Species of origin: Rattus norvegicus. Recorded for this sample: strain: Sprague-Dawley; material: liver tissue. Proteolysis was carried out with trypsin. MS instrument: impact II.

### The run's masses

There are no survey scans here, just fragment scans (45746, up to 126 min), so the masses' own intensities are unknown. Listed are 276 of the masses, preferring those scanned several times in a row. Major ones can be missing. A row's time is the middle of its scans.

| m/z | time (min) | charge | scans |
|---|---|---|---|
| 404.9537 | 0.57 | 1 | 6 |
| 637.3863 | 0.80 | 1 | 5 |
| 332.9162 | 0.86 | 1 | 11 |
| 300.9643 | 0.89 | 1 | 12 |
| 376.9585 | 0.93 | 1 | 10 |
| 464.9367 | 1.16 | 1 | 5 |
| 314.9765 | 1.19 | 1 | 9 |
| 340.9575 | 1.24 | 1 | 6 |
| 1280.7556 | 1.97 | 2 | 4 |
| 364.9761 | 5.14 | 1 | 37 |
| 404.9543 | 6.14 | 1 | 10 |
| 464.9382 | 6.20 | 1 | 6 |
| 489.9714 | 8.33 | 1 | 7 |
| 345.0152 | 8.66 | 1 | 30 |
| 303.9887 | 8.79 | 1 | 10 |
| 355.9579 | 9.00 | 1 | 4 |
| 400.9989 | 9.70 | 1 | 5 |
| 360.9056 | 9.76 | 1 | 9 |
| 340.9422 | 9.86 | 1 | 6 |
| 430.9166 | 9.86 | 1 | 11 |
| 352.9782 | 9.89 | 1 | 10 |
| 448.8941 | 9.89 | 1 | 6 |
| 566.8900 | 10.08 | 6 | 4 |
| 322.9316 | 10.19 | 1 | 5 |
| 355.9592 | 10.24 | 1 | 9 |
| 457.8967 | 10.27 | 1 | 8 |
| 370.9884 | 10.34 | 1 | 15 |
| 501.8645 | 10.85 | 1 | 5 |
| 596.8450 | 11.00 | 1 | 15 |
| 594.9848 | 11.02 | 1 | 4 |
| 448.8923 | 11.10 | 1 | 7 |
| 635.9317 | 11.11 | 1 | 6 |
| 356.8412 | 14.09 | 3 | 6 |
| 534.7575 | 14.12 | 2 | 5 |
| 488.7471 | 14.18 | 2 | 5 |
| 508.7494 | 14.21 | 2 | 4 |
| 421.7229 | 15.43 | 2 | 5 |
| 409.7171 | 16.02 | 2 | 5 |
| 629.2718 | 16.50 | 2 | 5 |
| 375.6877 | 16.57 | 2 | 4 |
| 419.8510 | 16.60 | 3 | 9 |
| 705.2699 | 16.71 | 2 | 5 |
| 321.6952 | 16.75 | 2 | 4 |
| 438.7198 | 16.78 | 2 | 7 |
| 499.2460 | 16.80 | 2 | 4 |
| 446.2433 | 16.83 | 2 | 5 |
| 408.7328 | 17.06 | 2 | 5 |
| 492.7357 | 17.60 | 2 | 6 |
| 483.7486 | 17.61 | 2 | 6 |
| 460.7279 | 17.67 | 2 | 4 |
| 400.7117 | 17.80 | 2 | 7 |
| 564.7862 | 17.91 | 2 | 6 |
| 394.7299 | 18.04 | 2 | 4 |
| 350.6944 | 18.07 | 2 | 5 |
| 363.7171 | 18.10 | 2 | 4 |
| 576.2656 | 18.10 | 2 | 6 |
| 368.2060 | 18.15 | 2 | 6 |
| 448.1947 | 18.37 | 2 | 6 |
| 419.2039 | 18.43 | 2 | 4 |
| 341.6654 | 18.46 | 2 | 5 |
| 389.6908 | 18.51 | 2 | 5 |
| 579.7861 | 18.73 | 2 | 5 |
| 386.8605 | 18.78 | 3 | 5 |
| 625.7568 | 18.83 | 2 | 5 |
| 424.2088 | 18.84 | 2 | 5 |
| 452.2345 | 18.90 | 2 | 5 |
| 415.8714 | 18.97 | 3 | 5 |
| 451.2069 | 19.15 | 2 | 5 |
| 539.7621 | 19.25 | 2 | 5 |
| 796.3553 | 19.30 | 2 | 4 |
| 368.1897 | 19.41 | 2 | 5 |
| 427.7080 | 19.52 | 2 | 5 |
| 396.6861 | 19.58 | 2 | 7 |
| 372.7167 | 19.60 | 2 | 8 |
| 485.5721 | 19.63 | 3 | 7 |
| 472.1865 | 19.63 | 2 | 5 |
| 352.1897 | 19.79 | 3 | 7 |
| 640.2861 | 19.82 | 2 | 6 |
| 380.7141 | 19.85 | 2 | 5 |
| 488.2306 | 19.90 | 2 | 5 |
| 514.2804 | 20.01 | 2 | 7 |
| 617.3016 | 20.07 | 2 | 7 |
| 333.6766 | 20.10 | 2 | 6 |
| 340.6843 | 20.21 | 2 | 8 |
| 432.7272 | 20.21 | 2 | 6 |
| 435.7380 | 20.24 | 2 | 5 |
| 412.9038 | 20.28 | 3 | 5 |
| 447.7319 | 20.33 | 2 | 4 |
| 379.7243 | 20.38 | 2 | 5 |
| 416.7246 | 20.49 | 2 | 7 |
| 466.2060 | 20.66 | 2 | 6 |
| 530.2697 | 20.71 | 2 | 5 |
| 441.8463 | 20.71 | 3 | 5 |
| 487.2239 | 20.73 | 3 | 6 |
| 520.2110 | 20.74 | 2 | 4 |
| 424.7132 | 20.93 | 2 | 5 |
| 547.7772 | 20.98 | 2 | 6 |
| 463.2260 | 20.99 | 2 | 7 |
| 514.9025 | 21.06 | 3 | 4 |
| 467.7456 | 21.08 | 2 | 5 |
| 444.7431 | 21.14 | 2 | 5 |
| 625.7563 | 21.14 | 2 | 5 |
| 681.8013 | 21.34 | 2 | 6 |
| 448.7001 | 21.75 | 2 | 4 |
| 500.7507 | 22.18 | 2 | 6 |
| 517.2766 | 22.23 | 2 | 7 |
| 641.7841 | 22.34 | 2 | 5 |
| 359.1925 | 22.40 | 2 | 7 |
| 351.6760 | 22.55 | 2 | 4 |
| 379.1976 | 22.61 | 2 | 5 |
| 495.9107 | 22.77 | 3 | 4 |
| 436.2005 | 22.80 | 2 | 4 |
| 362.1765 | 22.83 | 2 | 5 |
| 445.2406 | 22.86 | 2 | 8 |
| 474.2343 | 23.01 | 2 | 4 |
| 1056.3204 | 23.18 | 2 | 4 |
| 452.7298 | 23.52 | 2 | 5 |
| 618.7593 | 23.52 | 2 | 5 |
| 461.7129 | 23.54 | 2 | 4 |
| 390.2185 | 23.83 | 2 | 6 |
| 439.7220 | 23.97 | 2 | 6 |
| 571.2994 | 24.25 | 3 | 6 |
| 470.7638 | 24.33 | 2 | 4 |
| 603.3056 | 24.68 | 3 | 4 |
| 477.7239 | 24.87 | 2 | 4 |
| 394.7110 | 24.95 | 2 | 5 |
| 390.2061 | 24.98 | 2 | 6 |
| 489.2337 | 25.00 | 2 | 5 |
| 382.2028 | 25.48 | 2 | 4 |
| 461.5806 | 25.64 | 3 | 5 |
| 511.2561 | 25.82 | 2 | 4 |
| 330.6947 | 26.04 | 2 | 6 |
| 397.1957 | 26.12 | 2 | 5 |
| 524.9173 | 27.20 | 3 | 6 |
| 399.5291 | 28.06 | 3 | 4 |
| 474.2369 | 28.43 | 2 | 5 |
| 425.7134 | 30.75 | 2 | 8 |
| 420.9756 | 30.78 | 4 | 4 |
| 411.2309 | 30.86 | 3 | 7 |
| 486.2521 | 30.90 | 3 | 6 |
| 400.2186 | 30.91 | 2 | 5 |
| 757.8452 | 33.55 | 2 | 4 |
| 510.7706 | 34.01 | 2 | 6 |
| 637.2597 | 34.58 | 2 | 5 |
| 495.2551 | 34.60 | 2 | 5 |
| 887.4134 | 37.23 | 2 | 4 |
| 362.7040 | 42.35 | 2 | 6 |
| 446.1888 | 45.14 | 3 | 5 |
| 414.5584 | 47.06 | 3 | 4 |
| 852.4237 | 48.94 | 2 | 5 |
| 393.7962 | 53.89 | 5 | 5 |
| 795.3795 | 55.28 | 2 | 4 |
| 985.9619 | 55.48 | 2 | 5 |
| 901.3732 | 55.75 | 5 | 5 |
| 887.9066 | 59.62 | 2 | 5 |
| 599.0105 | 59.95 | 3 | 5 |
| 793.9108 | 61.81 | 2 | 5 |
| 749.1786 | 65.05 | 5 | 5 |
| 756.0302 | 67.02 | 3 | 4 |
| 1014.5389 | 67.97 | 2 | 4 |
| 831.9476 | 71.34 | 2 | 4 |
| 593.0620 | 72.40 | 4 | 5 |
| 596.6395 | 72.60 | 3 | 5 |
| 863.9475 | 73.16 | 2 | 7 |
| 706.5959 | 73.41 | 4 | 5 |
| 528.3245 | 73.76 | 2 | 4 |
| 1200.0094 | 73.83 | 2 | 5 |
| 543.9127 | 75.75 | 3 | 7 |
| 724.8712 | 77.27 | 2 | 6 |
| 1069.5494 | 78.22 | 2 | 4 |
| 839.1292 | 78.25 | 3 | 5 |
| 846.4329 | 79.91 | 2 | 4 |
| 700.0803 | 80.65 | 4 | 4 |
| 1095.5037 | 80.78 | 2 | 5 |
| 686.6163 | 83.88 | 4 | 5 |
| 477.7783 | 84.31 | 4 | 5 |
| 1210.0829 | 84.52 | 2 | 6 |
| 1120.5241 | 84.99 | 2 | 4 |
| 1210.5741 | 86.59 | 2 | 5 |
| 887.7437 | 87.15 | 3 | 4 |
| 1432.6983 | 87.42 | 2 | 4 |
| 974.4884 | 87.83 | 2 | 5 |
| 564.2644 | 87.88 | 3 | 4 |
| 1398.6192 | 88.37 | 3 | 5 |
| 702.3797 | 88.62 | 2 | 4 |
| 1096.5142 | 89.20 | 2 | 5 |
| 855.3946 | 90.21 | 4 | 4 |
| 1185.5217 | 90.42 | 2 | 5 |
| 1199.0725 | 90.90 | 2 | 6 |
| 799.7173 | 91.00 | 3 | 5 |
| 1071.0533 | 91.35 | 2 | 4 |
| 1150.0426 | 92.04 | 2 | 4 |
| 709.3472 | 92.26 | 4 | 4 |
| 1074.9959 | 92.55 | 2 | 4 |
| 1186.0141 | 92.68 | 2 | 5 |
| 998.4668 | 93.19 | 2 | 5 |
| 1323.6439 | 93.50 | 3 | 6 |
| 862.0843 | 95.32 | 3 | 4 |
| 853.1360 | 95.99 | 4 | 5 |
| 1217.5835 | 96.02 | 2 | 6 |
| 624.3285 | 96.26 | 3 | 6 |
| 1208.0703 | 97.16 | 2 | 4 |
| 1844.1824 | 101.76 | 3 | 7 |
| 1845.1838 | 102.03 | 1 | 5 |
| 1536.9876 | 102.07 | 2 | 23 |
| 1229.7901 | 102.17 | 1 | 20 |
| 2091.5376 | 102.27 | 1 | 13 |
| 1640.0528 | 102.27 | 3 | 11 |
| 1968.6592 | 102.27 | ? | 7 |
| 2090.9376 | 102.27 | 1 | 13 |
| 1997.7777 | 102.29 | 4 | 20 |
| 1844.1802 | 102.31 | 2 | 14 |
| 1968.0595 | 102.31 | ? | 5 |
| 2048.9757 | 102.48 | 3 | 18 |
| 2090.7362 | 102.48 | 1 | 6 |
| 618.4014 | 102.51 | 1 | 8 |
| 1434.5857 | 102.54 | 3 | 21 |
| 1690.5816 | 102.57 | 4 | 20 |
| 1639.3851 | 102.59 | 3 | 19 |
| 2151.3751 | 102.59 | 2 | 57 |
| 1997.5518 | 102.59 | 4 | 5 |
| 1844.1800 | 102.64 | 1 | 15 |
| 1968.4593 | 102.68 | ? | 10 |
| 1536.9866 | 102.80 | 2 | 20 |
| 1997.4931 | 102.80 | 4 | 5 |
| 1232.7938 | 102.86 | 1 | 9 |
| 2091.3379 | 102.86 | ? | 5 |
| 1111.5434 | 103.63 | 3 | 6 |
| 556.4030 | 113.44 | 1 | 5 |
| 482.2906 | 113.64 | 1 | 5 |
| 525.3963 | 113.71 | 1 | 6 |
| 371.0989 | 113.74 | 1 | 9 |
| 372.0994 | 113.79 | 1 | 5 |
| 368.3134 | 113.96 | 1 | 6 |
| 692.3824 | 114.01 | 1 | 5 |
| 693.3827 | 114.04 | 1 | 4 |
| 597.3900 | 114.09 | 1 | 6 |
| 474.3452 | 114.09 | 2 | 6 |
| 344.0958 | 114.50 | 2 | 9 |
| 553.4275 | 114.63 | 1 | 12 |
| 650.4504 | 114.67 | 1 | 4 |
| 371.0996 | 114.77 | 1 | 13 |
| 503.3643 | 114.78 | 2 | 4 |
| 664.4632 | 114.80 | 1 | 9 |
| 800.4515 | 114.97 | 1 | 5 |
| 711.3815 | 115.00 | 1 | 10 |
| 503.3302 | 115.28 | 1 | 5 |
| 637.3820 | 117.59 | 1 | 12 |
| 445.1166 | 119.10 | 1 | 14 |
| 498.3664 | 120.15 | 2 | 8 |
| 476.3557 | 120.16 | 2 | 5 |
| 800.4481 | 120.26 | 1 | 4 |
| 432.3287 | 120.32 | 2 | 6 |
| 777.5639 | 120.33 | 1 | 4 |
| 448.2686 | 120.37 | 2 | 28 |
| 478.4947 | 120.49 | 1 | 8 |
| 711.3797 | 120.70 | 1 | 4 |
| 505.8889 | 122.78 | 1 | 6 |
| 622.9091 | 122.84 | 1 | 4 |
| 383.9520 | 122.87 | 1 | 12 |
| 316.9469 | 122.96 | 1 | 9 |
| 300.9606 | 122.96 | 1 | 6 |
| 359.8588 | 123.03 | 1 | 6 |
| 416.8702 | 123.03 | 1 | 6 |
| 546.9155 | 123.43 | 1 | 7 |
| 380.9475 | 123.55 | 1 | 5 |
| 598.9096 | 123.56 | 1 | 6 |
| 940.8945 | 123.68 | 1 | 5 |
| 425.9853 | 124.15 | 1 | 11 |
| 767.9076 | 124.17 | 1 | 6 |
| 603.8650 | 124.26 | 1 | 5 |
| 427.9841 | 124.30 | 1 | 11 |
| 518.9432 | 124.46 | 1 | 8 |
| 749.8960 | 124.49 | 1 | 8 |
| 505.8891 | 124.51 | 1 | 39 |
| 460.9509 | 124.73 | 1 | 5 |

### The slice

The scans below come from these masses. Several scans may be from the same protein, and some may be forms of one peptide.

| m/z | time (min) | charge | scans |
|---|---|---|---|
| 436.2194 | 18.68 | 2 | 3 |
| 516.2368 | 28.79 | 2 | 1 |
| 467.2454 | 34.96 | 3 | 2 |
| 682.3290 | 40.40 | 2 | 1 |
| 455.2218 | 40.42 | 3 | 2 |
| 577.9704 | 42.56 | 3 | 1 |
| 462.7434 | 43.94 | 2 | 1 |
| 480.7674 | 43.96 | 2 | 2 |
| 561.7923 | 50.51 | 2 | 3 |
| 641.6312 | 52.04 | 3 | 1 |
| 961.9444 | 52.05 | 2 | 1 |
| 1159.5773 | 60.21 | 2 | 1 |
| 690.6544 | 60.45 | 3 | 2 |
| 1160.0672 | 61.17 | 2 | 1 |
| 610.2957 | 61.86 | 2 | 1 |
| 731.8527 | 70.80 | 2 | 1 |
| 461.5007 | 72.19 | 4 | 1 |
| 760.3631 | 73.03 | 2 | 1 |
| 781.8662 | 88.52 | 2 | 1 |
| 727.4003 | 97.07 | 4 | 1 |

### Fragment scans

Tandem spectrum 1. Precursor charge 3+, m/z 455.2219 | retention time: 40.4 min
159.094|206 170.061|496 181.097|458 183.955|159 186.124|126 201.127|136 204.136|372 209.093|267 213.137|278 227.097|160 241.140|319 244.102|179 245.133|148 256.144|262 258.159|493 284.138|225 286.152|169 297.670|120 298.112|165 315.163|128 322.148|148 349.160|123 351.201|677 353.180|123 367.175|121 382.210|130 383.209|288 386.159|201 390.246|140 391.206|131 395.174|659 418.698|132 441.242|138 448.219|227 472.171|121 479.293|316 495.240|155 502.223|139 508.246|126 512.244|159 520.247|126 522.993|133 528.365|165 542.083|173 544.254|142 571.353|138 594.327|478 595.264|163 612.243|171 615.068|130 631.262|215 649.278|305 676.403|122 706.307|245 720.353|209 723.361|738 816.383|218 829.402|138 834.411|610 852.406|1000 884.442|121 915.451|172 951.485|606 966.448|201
Peaks accounted for:
204.136,y2 +GK
351.201,y3 +F
479.293,y4 +K
594.327,y5 +D
297.670,y5++
723.361,y6 +E
852.406,y7 +E
951.485,y8 +V
512.244,b4
186.124,y2-H2O
353.180,y6-H2O++
834.411,y7-H2O
209.093,b2-H2O
395.174,b3-H2O
383.209,int PWV
448.219,int DKFG
159.094,immonium W
Candidate: EPWVEEDKFGK (prob. 99%)

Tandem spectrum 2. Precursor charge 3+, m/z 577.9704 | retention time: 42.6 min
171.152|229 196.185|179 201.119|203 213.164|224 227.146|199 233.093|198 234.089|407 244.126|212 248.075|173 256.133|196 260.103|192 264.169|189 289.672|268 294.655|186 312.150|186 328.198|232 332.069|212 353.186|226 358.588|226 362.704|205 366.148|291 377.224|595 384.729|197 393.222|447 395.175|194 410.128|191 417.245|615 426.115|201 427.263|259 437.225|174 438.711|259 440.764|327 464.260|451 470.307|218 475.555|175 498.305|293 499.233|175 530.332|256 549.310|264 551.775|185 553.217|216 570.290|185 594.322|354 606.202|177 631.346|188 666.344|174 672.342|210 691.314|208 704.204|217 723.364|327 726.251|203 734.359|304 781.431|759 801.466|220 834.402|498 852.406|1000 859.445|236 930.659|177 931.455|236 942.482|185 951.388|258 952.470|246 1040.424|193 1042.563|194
Against scan 1, the neutral mass is about 368.25 Da heavier. The peaks in common include that scan's y5, y6 and y7.
Peaks accounted for:
594.322,y5
723.364,y6 +E
852.406,y7 +E
498.305,b4
781.431,b6 +PW
353.186,y6-H2O++
834.402,y7-H2O
289.672,b5-NH3++
470.307,a4
Candidate: IVREPWVEEDKFGK (prob. 90%)

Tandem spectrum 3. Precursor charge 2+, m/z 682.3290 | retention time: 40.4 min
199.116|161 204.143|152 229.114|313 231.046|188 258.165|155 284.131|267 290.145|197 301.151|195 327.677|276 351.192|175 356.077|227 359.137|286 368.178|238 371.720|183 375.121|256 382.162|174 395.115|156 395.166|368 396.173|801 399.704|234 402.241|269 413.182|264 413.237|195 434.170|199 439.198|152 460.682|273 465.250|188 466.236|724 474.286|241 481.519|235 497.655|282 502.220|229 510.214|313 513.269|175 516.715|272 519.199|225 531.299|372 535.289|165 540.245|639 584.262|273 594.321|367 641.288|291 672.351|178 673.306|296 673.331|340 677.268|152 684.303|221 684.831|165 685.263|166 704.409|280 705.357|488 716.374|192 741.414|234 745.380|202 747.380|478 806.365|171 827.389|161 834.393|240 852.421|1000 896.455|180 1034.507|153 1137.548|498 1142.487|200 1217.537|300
Peaks accounted for:
594.321,y5
1137.548,y9
413.182,b3 +EPW
641.288,b5 +VE
1217.537,b10
705.357,y6-H2O
834.393,y7-H2O
395.166,b3-H2O
Candidate: EPWVEEDKFGK (prob. 99%)

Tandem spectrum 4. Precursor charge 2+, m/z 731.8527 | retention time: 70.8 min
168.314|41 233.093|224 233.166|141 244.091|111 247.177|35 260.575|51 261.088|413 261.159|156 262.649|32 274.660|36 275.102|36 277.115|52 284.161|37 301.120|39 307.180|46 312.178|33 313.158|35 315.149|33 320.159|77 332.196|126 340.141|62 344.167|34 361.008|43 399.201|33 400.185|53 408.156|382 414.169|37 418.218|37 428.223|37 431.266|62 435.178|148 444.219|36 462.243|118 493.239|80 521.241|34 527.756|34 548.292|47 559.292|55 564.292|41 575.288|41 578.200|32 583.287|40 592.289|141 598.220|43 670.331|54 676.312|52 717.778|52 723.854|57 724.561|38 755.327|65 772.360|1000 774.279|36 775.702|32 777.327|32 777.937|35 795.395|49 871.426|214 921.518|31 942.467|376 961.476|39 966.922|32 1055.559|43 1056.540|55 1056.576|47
Peaks accounted for:
772.360,y6
871.426,y7 +V
942.467,y8 +A
1055.559,y9 +L
261.088,b2 +ME
408.156,b3 +F
521.241,b4 +L
592.289,b5 +A
755.327,y6-NH3
233.093,a2
233.166,int FL-CO
261.159,int FL
277.115,int EF
284.161,int VPS
332.196,int FLA
431.266,int FLAV
Candidate: MEFLAVPSSYYR (prob. 80%)

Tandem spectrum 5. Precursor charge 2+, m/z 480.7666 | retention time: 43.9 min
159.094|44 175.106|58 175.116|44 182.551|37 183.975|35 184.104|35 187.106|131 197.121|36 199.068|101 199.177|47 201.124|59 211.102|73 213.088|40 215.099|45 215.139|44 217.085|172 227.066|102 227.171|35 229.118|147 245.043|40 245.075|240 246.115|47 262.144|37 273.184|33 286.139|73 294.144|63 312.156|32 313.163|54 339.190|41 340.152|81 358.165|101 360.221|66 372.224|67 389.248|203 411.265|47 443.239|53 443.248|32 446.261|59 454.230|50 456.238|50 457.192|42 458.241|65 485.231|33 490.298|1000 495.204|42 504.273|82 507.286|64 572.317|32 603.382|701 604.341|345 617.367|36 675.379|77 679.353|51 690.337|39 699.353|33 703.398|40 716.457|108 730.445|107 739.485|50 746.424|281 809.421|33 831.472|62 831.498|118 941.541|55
Peaks accounted for:
175.116,y1 +R
389.248,y3 +TI
490.298,y4 +T
603.382,y5 +I
716.457,y6 +I
831.498,y7 +D
245.075,b2 +ED
358.165,b3 +I
372.224,y3-NH3
227.066,b2-H2O
340.152,b3-H2O
217.085,a2
201.124,int DI-CO
215.139,int IT
229.118,int DI
443.248,int DIIT
Candidate: EDIITTIR (prob. 99%)

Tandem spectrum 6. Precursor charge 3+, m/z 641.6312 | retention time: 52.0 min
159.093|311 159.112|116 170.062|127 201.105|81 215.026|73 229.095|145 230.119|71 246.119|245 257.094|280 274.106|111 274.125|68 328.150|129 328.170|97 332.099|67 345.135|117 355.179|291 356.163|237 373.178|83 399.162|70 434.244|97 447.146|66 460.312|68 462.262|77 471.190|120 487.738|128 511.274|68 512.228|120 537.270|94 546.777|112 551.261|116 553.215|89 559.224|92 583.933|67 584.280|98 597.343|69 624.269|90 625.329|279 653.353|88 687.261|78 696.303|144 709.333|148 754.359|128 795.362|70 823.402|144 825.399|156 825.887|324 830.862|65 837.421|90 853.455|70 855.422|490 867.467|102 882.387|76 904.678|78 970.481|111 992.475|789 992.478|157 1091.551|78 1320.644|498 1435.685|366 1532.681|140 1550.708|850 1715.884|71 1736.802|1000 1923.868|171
Peaks accounted for:
462.262,y4
625.329,y5 +Y
754.359,y6 +E
855.422,y7 +T
992.478,y8 +H
1091.551,y9 +V
1320.644,y11 +TQ
1435.685,y12 +D
1550.708,y13 +D
825.399,y14++ +V
1736.802,y15 +S
837.421,y7-H2O
487.738,y8-H2O++
537.270,y9-H2O++
709.333,y12-H2O++
1532.681,y13-H2O
355.179,b3-H2O
246.119,a2
159.093,immonium W
Candidate: WSVDDTQVHTEYSSLR (prob. 99%)

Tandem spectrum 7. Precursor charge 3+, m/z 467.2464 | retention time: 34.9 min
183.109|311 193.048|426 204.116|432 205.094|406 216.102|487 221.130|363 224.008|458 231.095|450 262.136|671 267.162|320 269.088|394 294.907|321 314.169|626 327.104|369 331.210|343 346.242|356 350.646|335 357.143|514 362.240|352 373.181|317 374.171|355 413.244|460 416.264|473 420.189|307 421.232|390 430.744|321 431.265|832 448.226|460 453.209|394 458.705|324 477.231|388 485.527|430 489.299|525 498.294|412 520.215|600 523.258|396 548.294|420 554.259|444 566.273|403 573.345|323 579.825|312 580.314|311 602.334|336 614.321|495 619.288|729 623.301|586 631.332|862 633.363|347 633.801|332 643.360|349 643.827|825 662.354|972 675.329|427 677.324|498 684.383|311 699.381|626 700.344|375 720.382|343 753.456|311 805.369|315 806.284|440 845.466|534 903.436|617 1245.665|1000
Peaks accounted for:
262.136,y2 +DK
520.215,y4 +EE
619.288,y5 +V
805.369,y6 +W
643.827,y10++
498.294,b4
Candidate: IVREPWVEEDK (prob. 90%)

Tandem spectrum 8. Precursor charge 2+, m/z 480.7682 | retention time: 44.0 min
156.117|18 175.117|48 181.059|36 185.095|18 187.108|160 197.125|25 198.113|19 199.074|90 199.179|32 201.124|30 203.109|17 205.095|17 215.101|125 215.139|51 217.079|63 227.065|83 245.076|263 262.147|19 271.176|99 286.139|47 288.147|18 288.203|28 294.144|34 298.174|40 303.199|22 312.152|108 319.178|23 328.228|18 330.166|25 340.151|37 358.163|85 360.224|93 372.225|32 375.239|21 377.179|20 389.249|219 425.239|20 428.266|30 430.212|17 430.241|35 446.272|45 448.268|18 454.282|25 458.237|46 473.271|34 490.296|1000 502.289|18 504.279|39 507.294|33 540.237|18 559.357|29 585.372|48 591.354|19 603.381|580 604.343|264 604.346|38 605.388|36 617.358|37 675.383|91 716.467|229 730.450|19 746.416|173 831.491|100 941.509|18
Same precursor as scan 5 and at about the same time. Recurring here: that scan's b2, b3, y1, y3, y4, y5, y6 and y7.
Peaks accounted for:
175.117,y1 +R
288.203,y2 +I
389.249,y3 +T
490.296,y4 +T
603.381,y5 +I
716.467,y6 +I
831.491,y7 +D
245.076,b2 +ED
358.163,b3 +I
271.176,y2-NH3
372.225,y3-NH3
473.271,y4-NH3
585.372,y5-H2O
227.065,b2-H2O
340.151,b3-H2O
217.079,a2
330.166,a3
215.139,int IT
Candidate: EDIITTIR (prob. 99%)

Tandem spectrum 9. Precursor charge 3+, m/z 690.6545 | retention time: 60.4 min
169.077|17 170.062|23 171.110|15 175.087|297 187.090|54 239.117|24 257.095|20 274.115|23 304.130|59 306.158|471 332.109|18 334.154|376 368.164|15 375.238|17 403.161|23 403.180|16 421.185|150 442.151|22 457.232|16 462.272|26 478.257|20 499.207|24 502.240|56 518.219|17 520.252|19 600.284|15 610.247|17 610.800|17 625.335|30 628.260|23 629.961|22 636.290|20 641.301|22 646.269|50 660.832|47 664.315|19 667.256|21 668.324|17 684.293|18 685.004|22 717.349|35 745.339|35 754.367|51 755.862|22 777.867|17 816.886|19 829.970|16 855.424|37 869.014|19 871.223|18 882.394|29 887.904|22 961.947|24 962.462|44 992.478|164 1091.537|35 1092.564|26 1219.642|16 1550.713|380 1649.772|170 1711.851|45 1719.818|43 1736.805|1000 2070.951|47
Against scan 6, this peptide measures about 147.07 Da heavier. Shared peaks include scan 6's y4, y5, y6, y7, y8, y9, y13 and y15.
Peaks accounted for:
375.238,y3 +SLR
462.272,y4 +S
625.335,y5 +Y
754.367,y6 +E
855.424,y7 +T
992.478,y8 +H
1091.537,y9 +V
660.832,y11++ +TQ
1550.713,y13 +DD
1649.772,y14 +V
1736.805,y15 +S
961.947,y16++ +W
334.154,b2 +FW
421.185,b3 +S
520.252,b4 +V
816.886,y14-NH3++
403.180,b3-H2O
502.240,b4-H2O
306.158,a2
332.109,int DDT
Candidate: FWSVDDTQVHTEYSSLR (prob. 99%)

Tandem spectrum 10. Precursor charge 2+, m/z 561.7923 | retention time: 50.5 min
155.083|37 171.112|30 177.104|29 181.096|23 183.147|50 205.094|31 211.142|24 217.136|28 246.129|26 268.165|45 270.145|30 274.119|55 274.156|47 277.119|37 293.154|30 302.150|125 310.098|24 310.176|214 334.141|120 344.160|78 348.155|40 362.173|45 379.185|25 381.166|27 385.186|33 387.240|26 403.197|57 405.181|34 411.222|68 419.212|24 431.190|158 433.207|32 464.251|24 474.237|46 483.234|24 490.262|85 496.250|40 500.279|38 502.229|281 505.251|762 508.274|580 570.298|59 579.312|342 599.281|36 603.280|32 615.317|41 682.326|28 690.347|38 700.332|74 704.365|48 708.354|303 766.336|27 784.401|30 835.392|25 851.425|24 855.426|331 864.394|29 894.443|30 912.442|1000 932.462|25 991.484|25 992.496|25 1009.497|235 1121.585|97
Peaks accounted for:
310.176,y2 +YK
411.222,y3 +T
508.274,y4 +P
579.312,y5 +A
708.354,y6 +E
855.426,y7 +F
912.442,y8 +G
1009.497,y9 +P
505.251,y9++
211.142,b2 +LP
268.165,b3 +G
615.317,b6 +FEA
490.262,y4-H2O
690.347,y6-H2O
419.212,y7-H2O++
991.484,y9-H2O
496.250,y9-H2O++
183.147,a2
155.083,int PG
270.145,int APT
277.119,int FE
302.150,int PGF
334.141,int GFE
344.160,int PTY-H2O
348.155,int FEA
362.173,int PTY
431.190,int PGFE
433.207,int APTY
502.229,int PGFEA
599.281,int PGFEAP
992.496,y9-H2O M+1
Candidate: LPGFEAPTYK (prob. 99%)

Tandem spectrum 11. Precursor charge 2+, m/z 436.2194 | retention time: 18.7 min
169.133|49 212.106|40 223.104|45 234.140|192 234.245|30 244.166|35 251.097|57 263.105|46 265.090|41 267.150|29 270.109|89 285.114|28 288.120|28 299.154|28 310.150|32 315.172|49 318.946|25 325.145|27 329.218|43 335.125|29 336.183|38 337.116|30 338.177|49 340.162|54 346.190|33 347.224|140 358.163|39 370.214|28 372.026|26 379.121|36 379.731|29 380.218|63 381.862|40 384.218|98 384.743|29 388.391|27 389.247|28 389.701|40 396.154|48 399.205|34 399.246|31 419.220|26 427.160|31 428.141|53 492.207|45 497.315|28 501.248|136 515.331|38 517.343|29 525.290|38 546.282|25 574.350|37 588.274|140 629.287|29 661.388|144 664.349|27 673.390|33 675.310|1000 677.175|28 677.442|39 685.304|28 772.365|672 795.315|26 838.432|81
Peaks accounted for:
338.177,y2 +YR
501.248,y3 +Y
588.274,y4 +S
675.310,y5 +S
772.365,y6 +P
169.133,a2
Candidate: VPSSYYR (prob. 98%)

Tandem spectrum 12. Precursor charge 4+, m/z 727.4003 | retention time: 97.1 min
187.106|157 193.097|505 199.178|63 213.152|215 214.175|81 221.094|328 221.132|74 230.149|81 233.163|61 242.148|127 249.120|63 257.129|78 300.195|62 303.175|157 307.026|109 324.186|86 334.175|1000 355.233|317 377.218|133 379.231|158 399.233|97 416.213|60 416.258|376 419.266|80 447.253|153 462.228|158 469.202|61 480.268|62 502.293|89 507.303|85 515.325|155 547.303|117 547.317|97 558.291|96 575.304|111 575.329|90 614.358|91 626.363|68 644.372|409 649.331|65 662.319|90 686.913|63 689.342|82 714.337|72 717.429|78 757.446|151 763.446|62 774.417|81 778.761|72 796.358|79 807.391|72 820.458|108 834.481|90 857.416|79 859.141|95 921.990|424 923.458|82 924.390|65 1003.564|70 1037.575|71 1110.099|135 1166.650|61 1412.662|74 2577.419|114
Peaks accounted for:
303.175,y2 +QR
416.258,y3 +I
515.325,y4 +V
644.372,y5 +E
757.446,y6 +L
379.231,y6++
921.990,y15++
1110.099,y18++ +FTK
1166.650,y19++ +I
221.094,b2 +GY
334.175,b3 +L
447.253,b4 +L
575.329,b5 +Q
399.233,y3-NH3
626.363,y5-H2O
558.291,b5-NH3
193.097,a2
419.266,a4
230.149,int TK
242.148,int LQ
249.120,int FT
355.233,int LLQ
377.218,int FTK
Candidate: GYLLQIFTKPMQDRPTLFLEVIQR (prob. 90%)

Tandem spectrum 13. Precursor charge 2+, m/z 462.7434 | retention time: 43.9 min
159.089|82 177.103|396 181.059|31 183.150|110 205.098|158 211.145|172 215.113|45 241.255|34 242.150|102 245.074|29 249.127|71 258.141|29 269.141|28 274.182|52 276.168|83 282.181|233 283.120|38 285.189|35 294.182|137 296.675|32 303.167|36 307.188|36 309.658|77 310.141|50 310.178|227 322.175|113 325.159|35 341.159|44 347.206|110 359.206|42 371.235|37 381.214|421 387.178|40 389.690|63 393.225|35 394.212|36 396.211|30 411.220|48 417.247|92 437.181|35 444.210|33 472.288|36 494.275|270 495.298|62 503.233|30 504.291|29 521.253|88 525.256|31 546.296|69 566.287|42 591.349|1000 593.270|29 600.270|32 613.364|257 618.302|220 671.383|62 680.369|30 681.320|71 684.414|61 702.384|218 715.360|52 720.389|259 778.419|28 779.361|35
Peaks accounted for:
310.178,y2 +YK
381.214,y3 +A
591.349,y5 +PL
720.389,y6 +E
205.098,b2 +GF
702.384,y6-H2O
177.103,a2
183.150,int PL-CO
211.145,int PL
282.181,int PLA
Candidate: GFEPLAYK (prob. 90%)

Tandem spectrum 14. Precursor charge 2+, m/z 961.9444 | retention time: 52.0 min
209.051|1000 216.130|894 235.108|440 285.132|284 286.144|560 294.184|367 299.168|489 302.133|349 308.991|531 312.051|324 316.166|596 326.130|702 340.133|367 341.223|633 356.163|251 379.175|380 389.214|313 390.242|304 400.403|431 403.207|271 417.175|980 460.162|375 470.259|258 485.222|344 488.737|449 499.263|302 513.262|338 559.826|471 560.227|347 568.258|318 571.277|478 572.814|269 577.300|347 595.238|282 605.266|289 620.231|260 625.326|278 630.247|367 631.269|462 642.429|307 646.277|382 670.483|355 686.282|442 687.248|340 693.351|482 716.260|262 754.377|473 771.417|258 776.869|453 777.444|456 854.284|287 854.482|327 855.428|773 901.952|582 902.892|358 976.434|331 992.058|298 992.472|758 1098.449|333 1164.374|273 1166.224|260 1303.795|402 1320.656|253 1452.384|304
Same neutral mass as scan 6, in a different charge state and at about the same time. The peaks in common include that scan's y5, y7, y8 and y11.
Peaks accounted for:
625.326,y5
754.377,y6 +E
855.428,y7 +T
992.472,y8 +H
1320.656,y11 +TQV
686.282,b6-H2O
Candidate: WSVDDTQVHTEYSSLR (prob. 85%)

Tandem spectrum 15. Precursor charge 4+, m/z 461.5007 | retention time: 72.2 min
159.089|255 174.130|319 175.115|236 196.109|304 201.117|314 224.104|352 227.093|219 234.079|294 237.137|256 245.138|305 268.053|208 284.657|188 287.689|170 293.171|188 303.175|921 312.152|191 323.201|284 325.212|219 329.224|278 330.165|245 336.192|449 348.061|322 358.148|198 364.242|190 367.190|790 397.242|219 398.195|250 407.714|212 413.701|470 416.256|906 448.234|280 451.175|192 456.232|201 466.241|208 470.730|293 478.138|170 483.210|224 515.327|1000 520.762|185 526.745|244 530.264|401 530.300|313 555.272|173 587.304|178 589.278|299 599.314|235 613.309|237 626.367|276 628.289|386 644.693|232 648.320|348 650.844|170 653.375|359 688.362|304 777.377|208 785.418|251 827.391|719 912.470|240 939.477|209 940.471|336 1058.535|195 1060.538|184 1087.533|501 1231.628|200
Against scan 12, this peptide measures about 1063.60 Da lighter. Recurring here: that scan's y2, y3 and y4.
Peaks accounted for:
303.175,y2 +QR
416.256,y3 +I
515.327,y4 +V
628.289,b5
413.701,b7++ +PT
939.477,b8 +L
626.367,y5-H2O
Candidate: PMQDRPTLFLEVIQR (prob. 85%)

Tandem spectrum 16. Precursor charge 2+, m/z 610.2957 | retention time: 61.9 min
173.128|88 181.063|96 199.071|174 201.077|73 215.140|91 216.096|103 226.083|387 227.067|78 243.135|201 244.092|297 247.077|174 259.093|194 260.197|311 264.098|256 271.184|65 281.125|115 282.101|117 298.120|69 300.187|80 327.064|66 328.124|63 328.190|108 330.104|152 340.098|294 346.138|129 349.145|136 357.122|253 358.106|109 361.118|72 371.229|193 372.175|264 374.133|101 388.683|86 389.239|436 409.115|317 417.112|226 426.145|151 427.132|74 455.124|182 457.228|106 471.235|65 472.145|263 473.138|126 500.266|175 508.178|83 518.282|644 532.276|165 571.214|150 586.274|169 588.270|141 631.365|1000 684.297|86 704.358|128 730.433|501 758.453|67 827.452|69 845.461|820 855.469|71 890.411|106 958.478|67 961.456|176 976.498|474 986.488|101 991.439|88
Peaks accounted for:
260.197,y2 +LK
389.239,y3 +E
518.282,y4 +E
631.365,y5 +L
730.433,y6 +V
845.461,y7 +D
976.498,y8 +M
244.092,b2 +EN
371.229,y3-H2O
500.266,y4-H2O
827.452,y7-H2O
226.083,b2-H2O
227.067,b2-NH3
357.122,b3-H2O
358.106,b3-NH3
472.145,b4-H2O
473.138,b4-NH3
571.214,b5-H2O
684.297,b6-H2O
216.096,a2
215.140,int LE-CO
243.135,int LE
247.077,int MD
259.093,int EE
361.118,int NMD
372.175,int LEE
457.228,int DVLE
Candidate: ENMDVLEELK (prob. 99%)

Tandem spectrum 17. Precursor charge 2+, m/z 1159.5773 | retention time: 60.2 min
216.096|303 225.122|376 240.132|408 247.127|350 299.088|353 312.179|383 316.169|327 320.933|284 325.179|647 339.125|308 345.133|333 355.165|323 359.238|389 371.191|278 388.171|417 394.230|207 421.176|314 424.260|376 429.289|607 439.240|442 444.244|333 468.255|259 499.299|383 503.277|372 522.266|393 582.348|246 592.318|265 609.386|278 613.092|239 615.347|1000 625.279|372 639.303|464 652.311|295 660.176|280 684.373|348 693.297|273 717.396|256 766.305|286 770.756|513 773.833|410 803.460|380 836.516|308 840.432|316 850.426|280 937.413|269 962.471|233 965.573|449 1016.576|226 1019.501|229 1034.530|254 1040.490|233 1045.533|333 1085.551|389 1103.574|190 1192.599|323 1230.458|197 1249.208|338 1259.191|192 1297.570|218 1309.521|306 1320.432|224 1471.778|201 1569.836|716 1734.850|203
Peaks accounted for:
359.238,y3 +ALR
609.386,y5 +HI
836.516,y7 +VQ
1569.836,y15
216.096,b2 +SQ
1297.570,b11
Candidate: SQIQEYVDYNGGAGVQHIALR (prob. 90%)

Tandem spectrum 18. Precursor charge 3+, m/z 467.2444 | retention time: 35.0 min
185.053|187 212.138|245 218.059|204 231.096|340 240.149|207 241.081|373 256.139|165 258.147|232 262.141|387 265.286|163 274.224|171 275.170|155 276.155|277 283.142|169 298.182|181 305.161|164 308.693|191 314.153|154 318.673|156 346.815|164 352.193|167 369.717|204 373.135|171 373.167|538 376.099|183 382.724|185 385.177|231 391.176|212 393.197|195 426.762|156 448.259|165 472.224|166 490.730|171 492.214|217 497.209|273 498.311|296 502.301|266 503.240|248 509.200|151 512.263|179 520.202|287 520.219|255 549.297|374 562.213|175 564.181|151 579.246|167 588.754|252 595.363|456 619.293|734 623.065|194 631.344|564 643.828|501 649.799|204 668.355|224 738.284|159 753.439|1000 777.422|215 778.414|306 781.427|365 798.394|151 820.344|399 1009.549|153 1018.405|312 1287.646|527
The same precursor as scan 7 and at about the same time. Recurring here: scan 7's y2, y4, y5 and y10++.
Peaks accounted for:
262.141,y2 +DK
391.176,y3 +E
520.219,y4 +E
619.293,y5 +V
643.828,y10++
498.311,b4
595.363,b5 +P
298.182,b5++
781.427,b6 +W
1009.549,b8 +VE
373.167,y3-H2O
753.439,a6
Candidate: IVREPWVEEDK (prob. 99%)

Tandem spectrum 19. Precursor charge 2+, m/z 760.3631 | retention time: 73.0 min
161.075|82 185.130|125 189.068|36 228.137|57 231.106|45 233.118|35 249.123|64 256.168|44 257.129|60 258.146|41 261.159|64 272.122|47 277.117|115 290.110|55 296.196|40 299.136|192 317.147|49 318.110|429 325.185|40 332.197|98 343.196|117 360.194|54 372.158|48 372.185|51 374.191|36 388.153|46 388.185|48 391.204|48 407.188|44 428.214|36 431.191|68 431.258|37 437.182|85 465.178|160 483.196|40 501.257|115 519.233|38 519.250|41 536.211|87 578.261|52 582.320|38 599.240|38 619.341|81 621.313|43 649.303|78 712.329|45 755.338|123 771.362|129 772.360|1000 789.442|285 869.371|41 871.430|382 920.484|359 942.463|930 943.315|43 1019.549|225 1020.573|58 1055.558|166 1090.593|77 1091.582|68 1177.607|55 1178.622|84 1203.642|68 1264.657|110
Peaks accounted for:
772.360,y6
871.430,y7 +V
942.463,y8 +A
1055.558,y9 +L
189.068,b2 +GM
318.110,b3 +E
465.178,b4 +F
578.261,b5 +L
649.303,b6 +A
755.338,y6-NH3
161.075,a2
437.182,a4
249.123,int EF-CO
261.159,int FL
272.122,int PSS
277.117,int EF
332.197,int FLA
Candidate: GMEFLAVPSSYYR (prob. 99%)
Probably co-isolated: IAASSAVMGLIETTR [z=2] - b4 343.196, y5 619.341, y7 789.442, y8 920.484, y9 1019.549, y10 1090.593, y12 1264.657

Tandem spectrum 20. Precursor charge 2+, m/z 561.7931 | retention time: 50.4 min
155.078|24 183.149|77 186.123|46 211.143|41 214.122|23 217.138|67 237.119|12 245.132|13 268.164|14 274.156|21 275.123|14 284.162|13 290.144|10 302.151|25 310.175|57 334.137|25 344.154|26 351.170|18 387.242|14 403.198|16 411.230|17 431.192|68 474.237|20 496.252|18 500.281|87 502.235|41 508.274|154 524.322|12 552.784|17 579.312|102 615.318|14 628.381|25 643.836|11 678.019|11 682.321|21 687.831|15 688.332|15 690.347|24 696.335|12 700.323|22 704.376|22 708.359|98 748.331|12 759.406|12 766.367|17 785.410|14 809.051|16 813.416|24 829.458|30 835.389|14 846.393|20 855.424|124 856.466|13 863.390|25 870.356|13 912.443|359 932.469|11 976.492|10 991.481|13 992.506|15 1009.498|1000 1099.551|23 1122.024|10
The same precursor as scan 10 and at about the same time. Recurring here: that scan's y2, y3, y4, y5, y6, y7, y8 and y9.
Peaks accounted for:
310.175,y2 +YK
411.230,y3 +T
508.274,y4 +P
579.312,y5 +A
708.359,y6 +E
855.424,y7 +F
912.443,y8 +G
1009.498,y9 +P
211.143,b2 +LP
268.164,b3 +G
615.318,b6 +FEA
813.416,b8 +PT
976.492,b9 +Y
690.347,y6-H2O
991.481,y9-H2O
496.252,y9-H2O++
183.149,a2
552.784,parent-H2O++
302.151,int PGF
334.137,int GFE
431.192,int PGFE
Candidate: LPGFEAPTYK (prob. 99%)

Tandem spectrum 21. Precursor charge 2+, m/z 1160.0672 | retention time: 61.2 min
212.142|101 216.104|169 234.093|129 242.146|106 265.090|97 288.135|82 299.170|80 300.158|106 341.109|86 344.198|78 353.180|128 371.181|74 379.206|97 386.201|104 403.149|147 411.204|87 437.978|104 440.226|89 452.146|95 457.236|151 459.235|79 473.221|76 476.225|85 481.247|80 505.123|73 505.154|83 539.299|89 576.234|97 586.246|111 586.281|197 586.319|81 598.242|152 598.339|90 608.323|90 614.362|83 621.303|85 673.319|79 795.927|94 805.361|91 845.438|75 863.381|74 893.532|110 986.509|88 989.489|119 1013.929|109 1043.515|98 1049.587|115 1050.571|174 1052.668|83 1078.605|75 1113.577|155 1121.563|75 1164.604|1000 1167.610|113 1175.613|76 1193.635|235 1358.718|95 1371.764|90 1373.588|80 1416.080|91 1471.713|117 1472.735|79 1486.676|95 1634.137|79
Peaks accounted for:
893.532,y8
1078.605,y11 +GGA
1193.635,y12 +N[Deamidated]
1471.713,y14 +DY
457.236,b4
586.281,b5 +E
1043.515,y19-H2O++
Candidate: SQIQEYVDYN[Deamidated]GGAGVQHIALR (prob. 80%)

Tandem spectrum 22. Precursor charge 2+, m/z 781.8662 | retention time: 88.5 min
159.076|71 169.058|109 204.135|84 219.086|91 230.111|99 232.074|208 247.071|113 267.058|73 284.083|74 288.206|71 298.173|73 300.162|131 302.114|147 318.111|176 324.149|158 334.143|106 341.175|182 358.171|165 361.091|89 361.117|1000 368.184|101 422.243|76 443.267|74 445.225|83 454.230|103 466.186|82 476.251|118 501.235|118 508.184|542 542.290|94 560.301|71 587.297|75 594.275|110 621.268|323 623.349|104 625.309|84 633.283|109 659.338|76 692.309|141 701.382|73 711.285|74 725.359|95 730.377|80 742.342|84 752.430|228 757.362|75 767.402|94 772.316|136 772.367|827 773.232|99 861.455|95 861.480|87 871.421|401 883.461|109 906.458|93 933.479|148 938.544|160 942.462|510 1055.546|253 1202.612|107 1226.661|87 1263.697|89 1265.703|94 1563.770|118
Relative to scan 19, the neutral mass is about 43.01 Da heavier. Shared peaks include scan 19's y6, y7, y8 and y9. Shifted by that mass: that scan's b2 to 232.074, b3 to 361.117, b4 to 508.184, b5 to 621.268, b6 to 692.309.
Peaks accounted for:
772.367,y6
871.421,y7 +V
942.462,y8 +A
1055.546,y9 +L
1202.612,y10 +F
232.074,b2 +[Carbamyl]-GM
361.117,b3 +E
508.184,b4 +F
621.268,b5 +L
692.309,b6 +A
Candidate: [Carbamyl]-GMEFLAVPSSYYR (prob. 90%)

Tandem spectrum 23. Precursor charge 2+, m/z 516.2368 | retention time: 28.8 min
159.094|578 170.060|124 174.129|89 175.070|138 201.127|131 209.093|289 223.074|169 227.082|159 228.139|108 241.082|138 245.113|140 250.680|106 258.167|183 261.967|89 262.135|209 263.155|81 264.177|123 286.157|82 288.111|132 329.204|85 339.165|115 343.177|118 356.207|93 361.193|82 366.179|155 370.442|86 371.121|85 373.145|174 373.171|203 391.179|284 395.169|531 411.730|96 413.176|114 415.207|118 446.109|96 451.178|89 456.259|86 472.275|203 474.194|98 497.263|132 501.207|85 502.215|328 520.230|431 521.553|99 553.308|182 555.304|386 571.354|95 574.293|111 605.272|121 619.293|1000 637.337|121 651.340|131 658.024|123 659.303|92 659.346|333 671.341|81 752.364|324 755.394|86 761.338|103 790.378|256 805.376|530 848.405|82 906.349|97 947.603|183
Against scan 3, the neutral mass is about 332.18 Da lighter. Shared peaks include scan 3's b3. Moved by the same mass: that scan's y5 to 262.135 (y2 here), y9 to 805.376 (y6 here).
Peaks accounted for:
262.135,y2 +DK
391.179,y3 +E
520.230,y4 +E
619.293,y5 +V
805.376,y6 +W
413.176,b3 +EPW
245.113,y2-NH3
373.171,y3-H2O
502.215,y4-H2O
209.093,b2-H2O
395.169,b3-H2O
159.094,immonium W
Candidate: EPWVEEDK (prob. 99%)

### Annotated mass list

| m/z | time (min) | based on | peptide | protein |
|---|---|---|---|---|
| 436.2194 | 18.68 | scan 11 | VPSSYYR | Hpd |
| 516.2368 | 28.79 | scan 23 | EPWVEEDK | Hpd |
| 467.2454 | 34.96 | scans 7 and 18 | IVREPWVEEDK | Hpd |
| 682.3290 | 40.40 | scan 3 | EPWVEEDKFGK | Hpd |
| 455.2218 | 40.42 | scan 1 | EPWVEEDKFGK | Hpd |
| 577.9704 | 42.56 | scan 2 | IVREPWVEEDKFGK | Hpd |
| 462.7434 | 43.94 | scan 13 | GFEPLAYK | Hpd |
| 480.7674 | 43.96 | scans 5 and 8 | EDIITTIR | Hpd |
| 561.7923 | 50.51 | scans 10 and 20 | LPGFEAPTYK | Hpd |
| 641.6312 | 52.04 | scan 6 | WSVDDTQVHTEYSSLR | Hpd |
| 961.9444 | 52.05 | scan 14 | WSVDDTQVHTEYSSLR | Hpd |
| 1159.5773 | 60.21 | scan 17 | SQIQEYVDYNGGAGVQHIALR | Hpd |
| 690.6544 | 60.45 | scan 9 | FWSVDDTQVHTEYSSLR | Hpd |
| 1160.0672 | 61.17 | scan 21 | SQIQEYVDYN[Deamidated]GGAGVQHIALR (uncertain) | Hpd, if the peptide is right |
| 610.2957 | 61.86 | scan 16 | ENMDVLEELK | Hpd |
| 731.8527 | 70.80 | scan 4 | MEFLAVPSSYYR (uncertain) | Hpd, if the peptide is right |
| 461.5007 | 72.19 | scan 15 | PMQDRPTLFLEVIQR | Hpd |
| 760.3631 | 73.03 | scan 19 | GMEFLAVPSSYYR | Hpd |
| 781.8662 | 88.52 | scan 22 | [Carbamyl]-GMEFLAVPSSYYR | Hpd |
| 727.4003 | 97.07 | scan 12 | GYLLQIFTKPMQDRPTLFLEVIQR | Hpd |

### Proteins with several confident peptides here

- Scans 1, 2, 3, 5, 6, 7, 8, 9, 10, 11, 12, 13, 14, 15, 16, 17, 18, 19, 20, 22 and 23: 15 peptides of 4-hydroxyphenylpyruvate dioxygenase (Hpd, P32755). These scans cover residues 41-48, 117-130, 157-166, 209-225, 250-270, 272-279, 285-297, 312-321 and 330-353 of its 393 residues. Scans 4 and 21 may belong here too.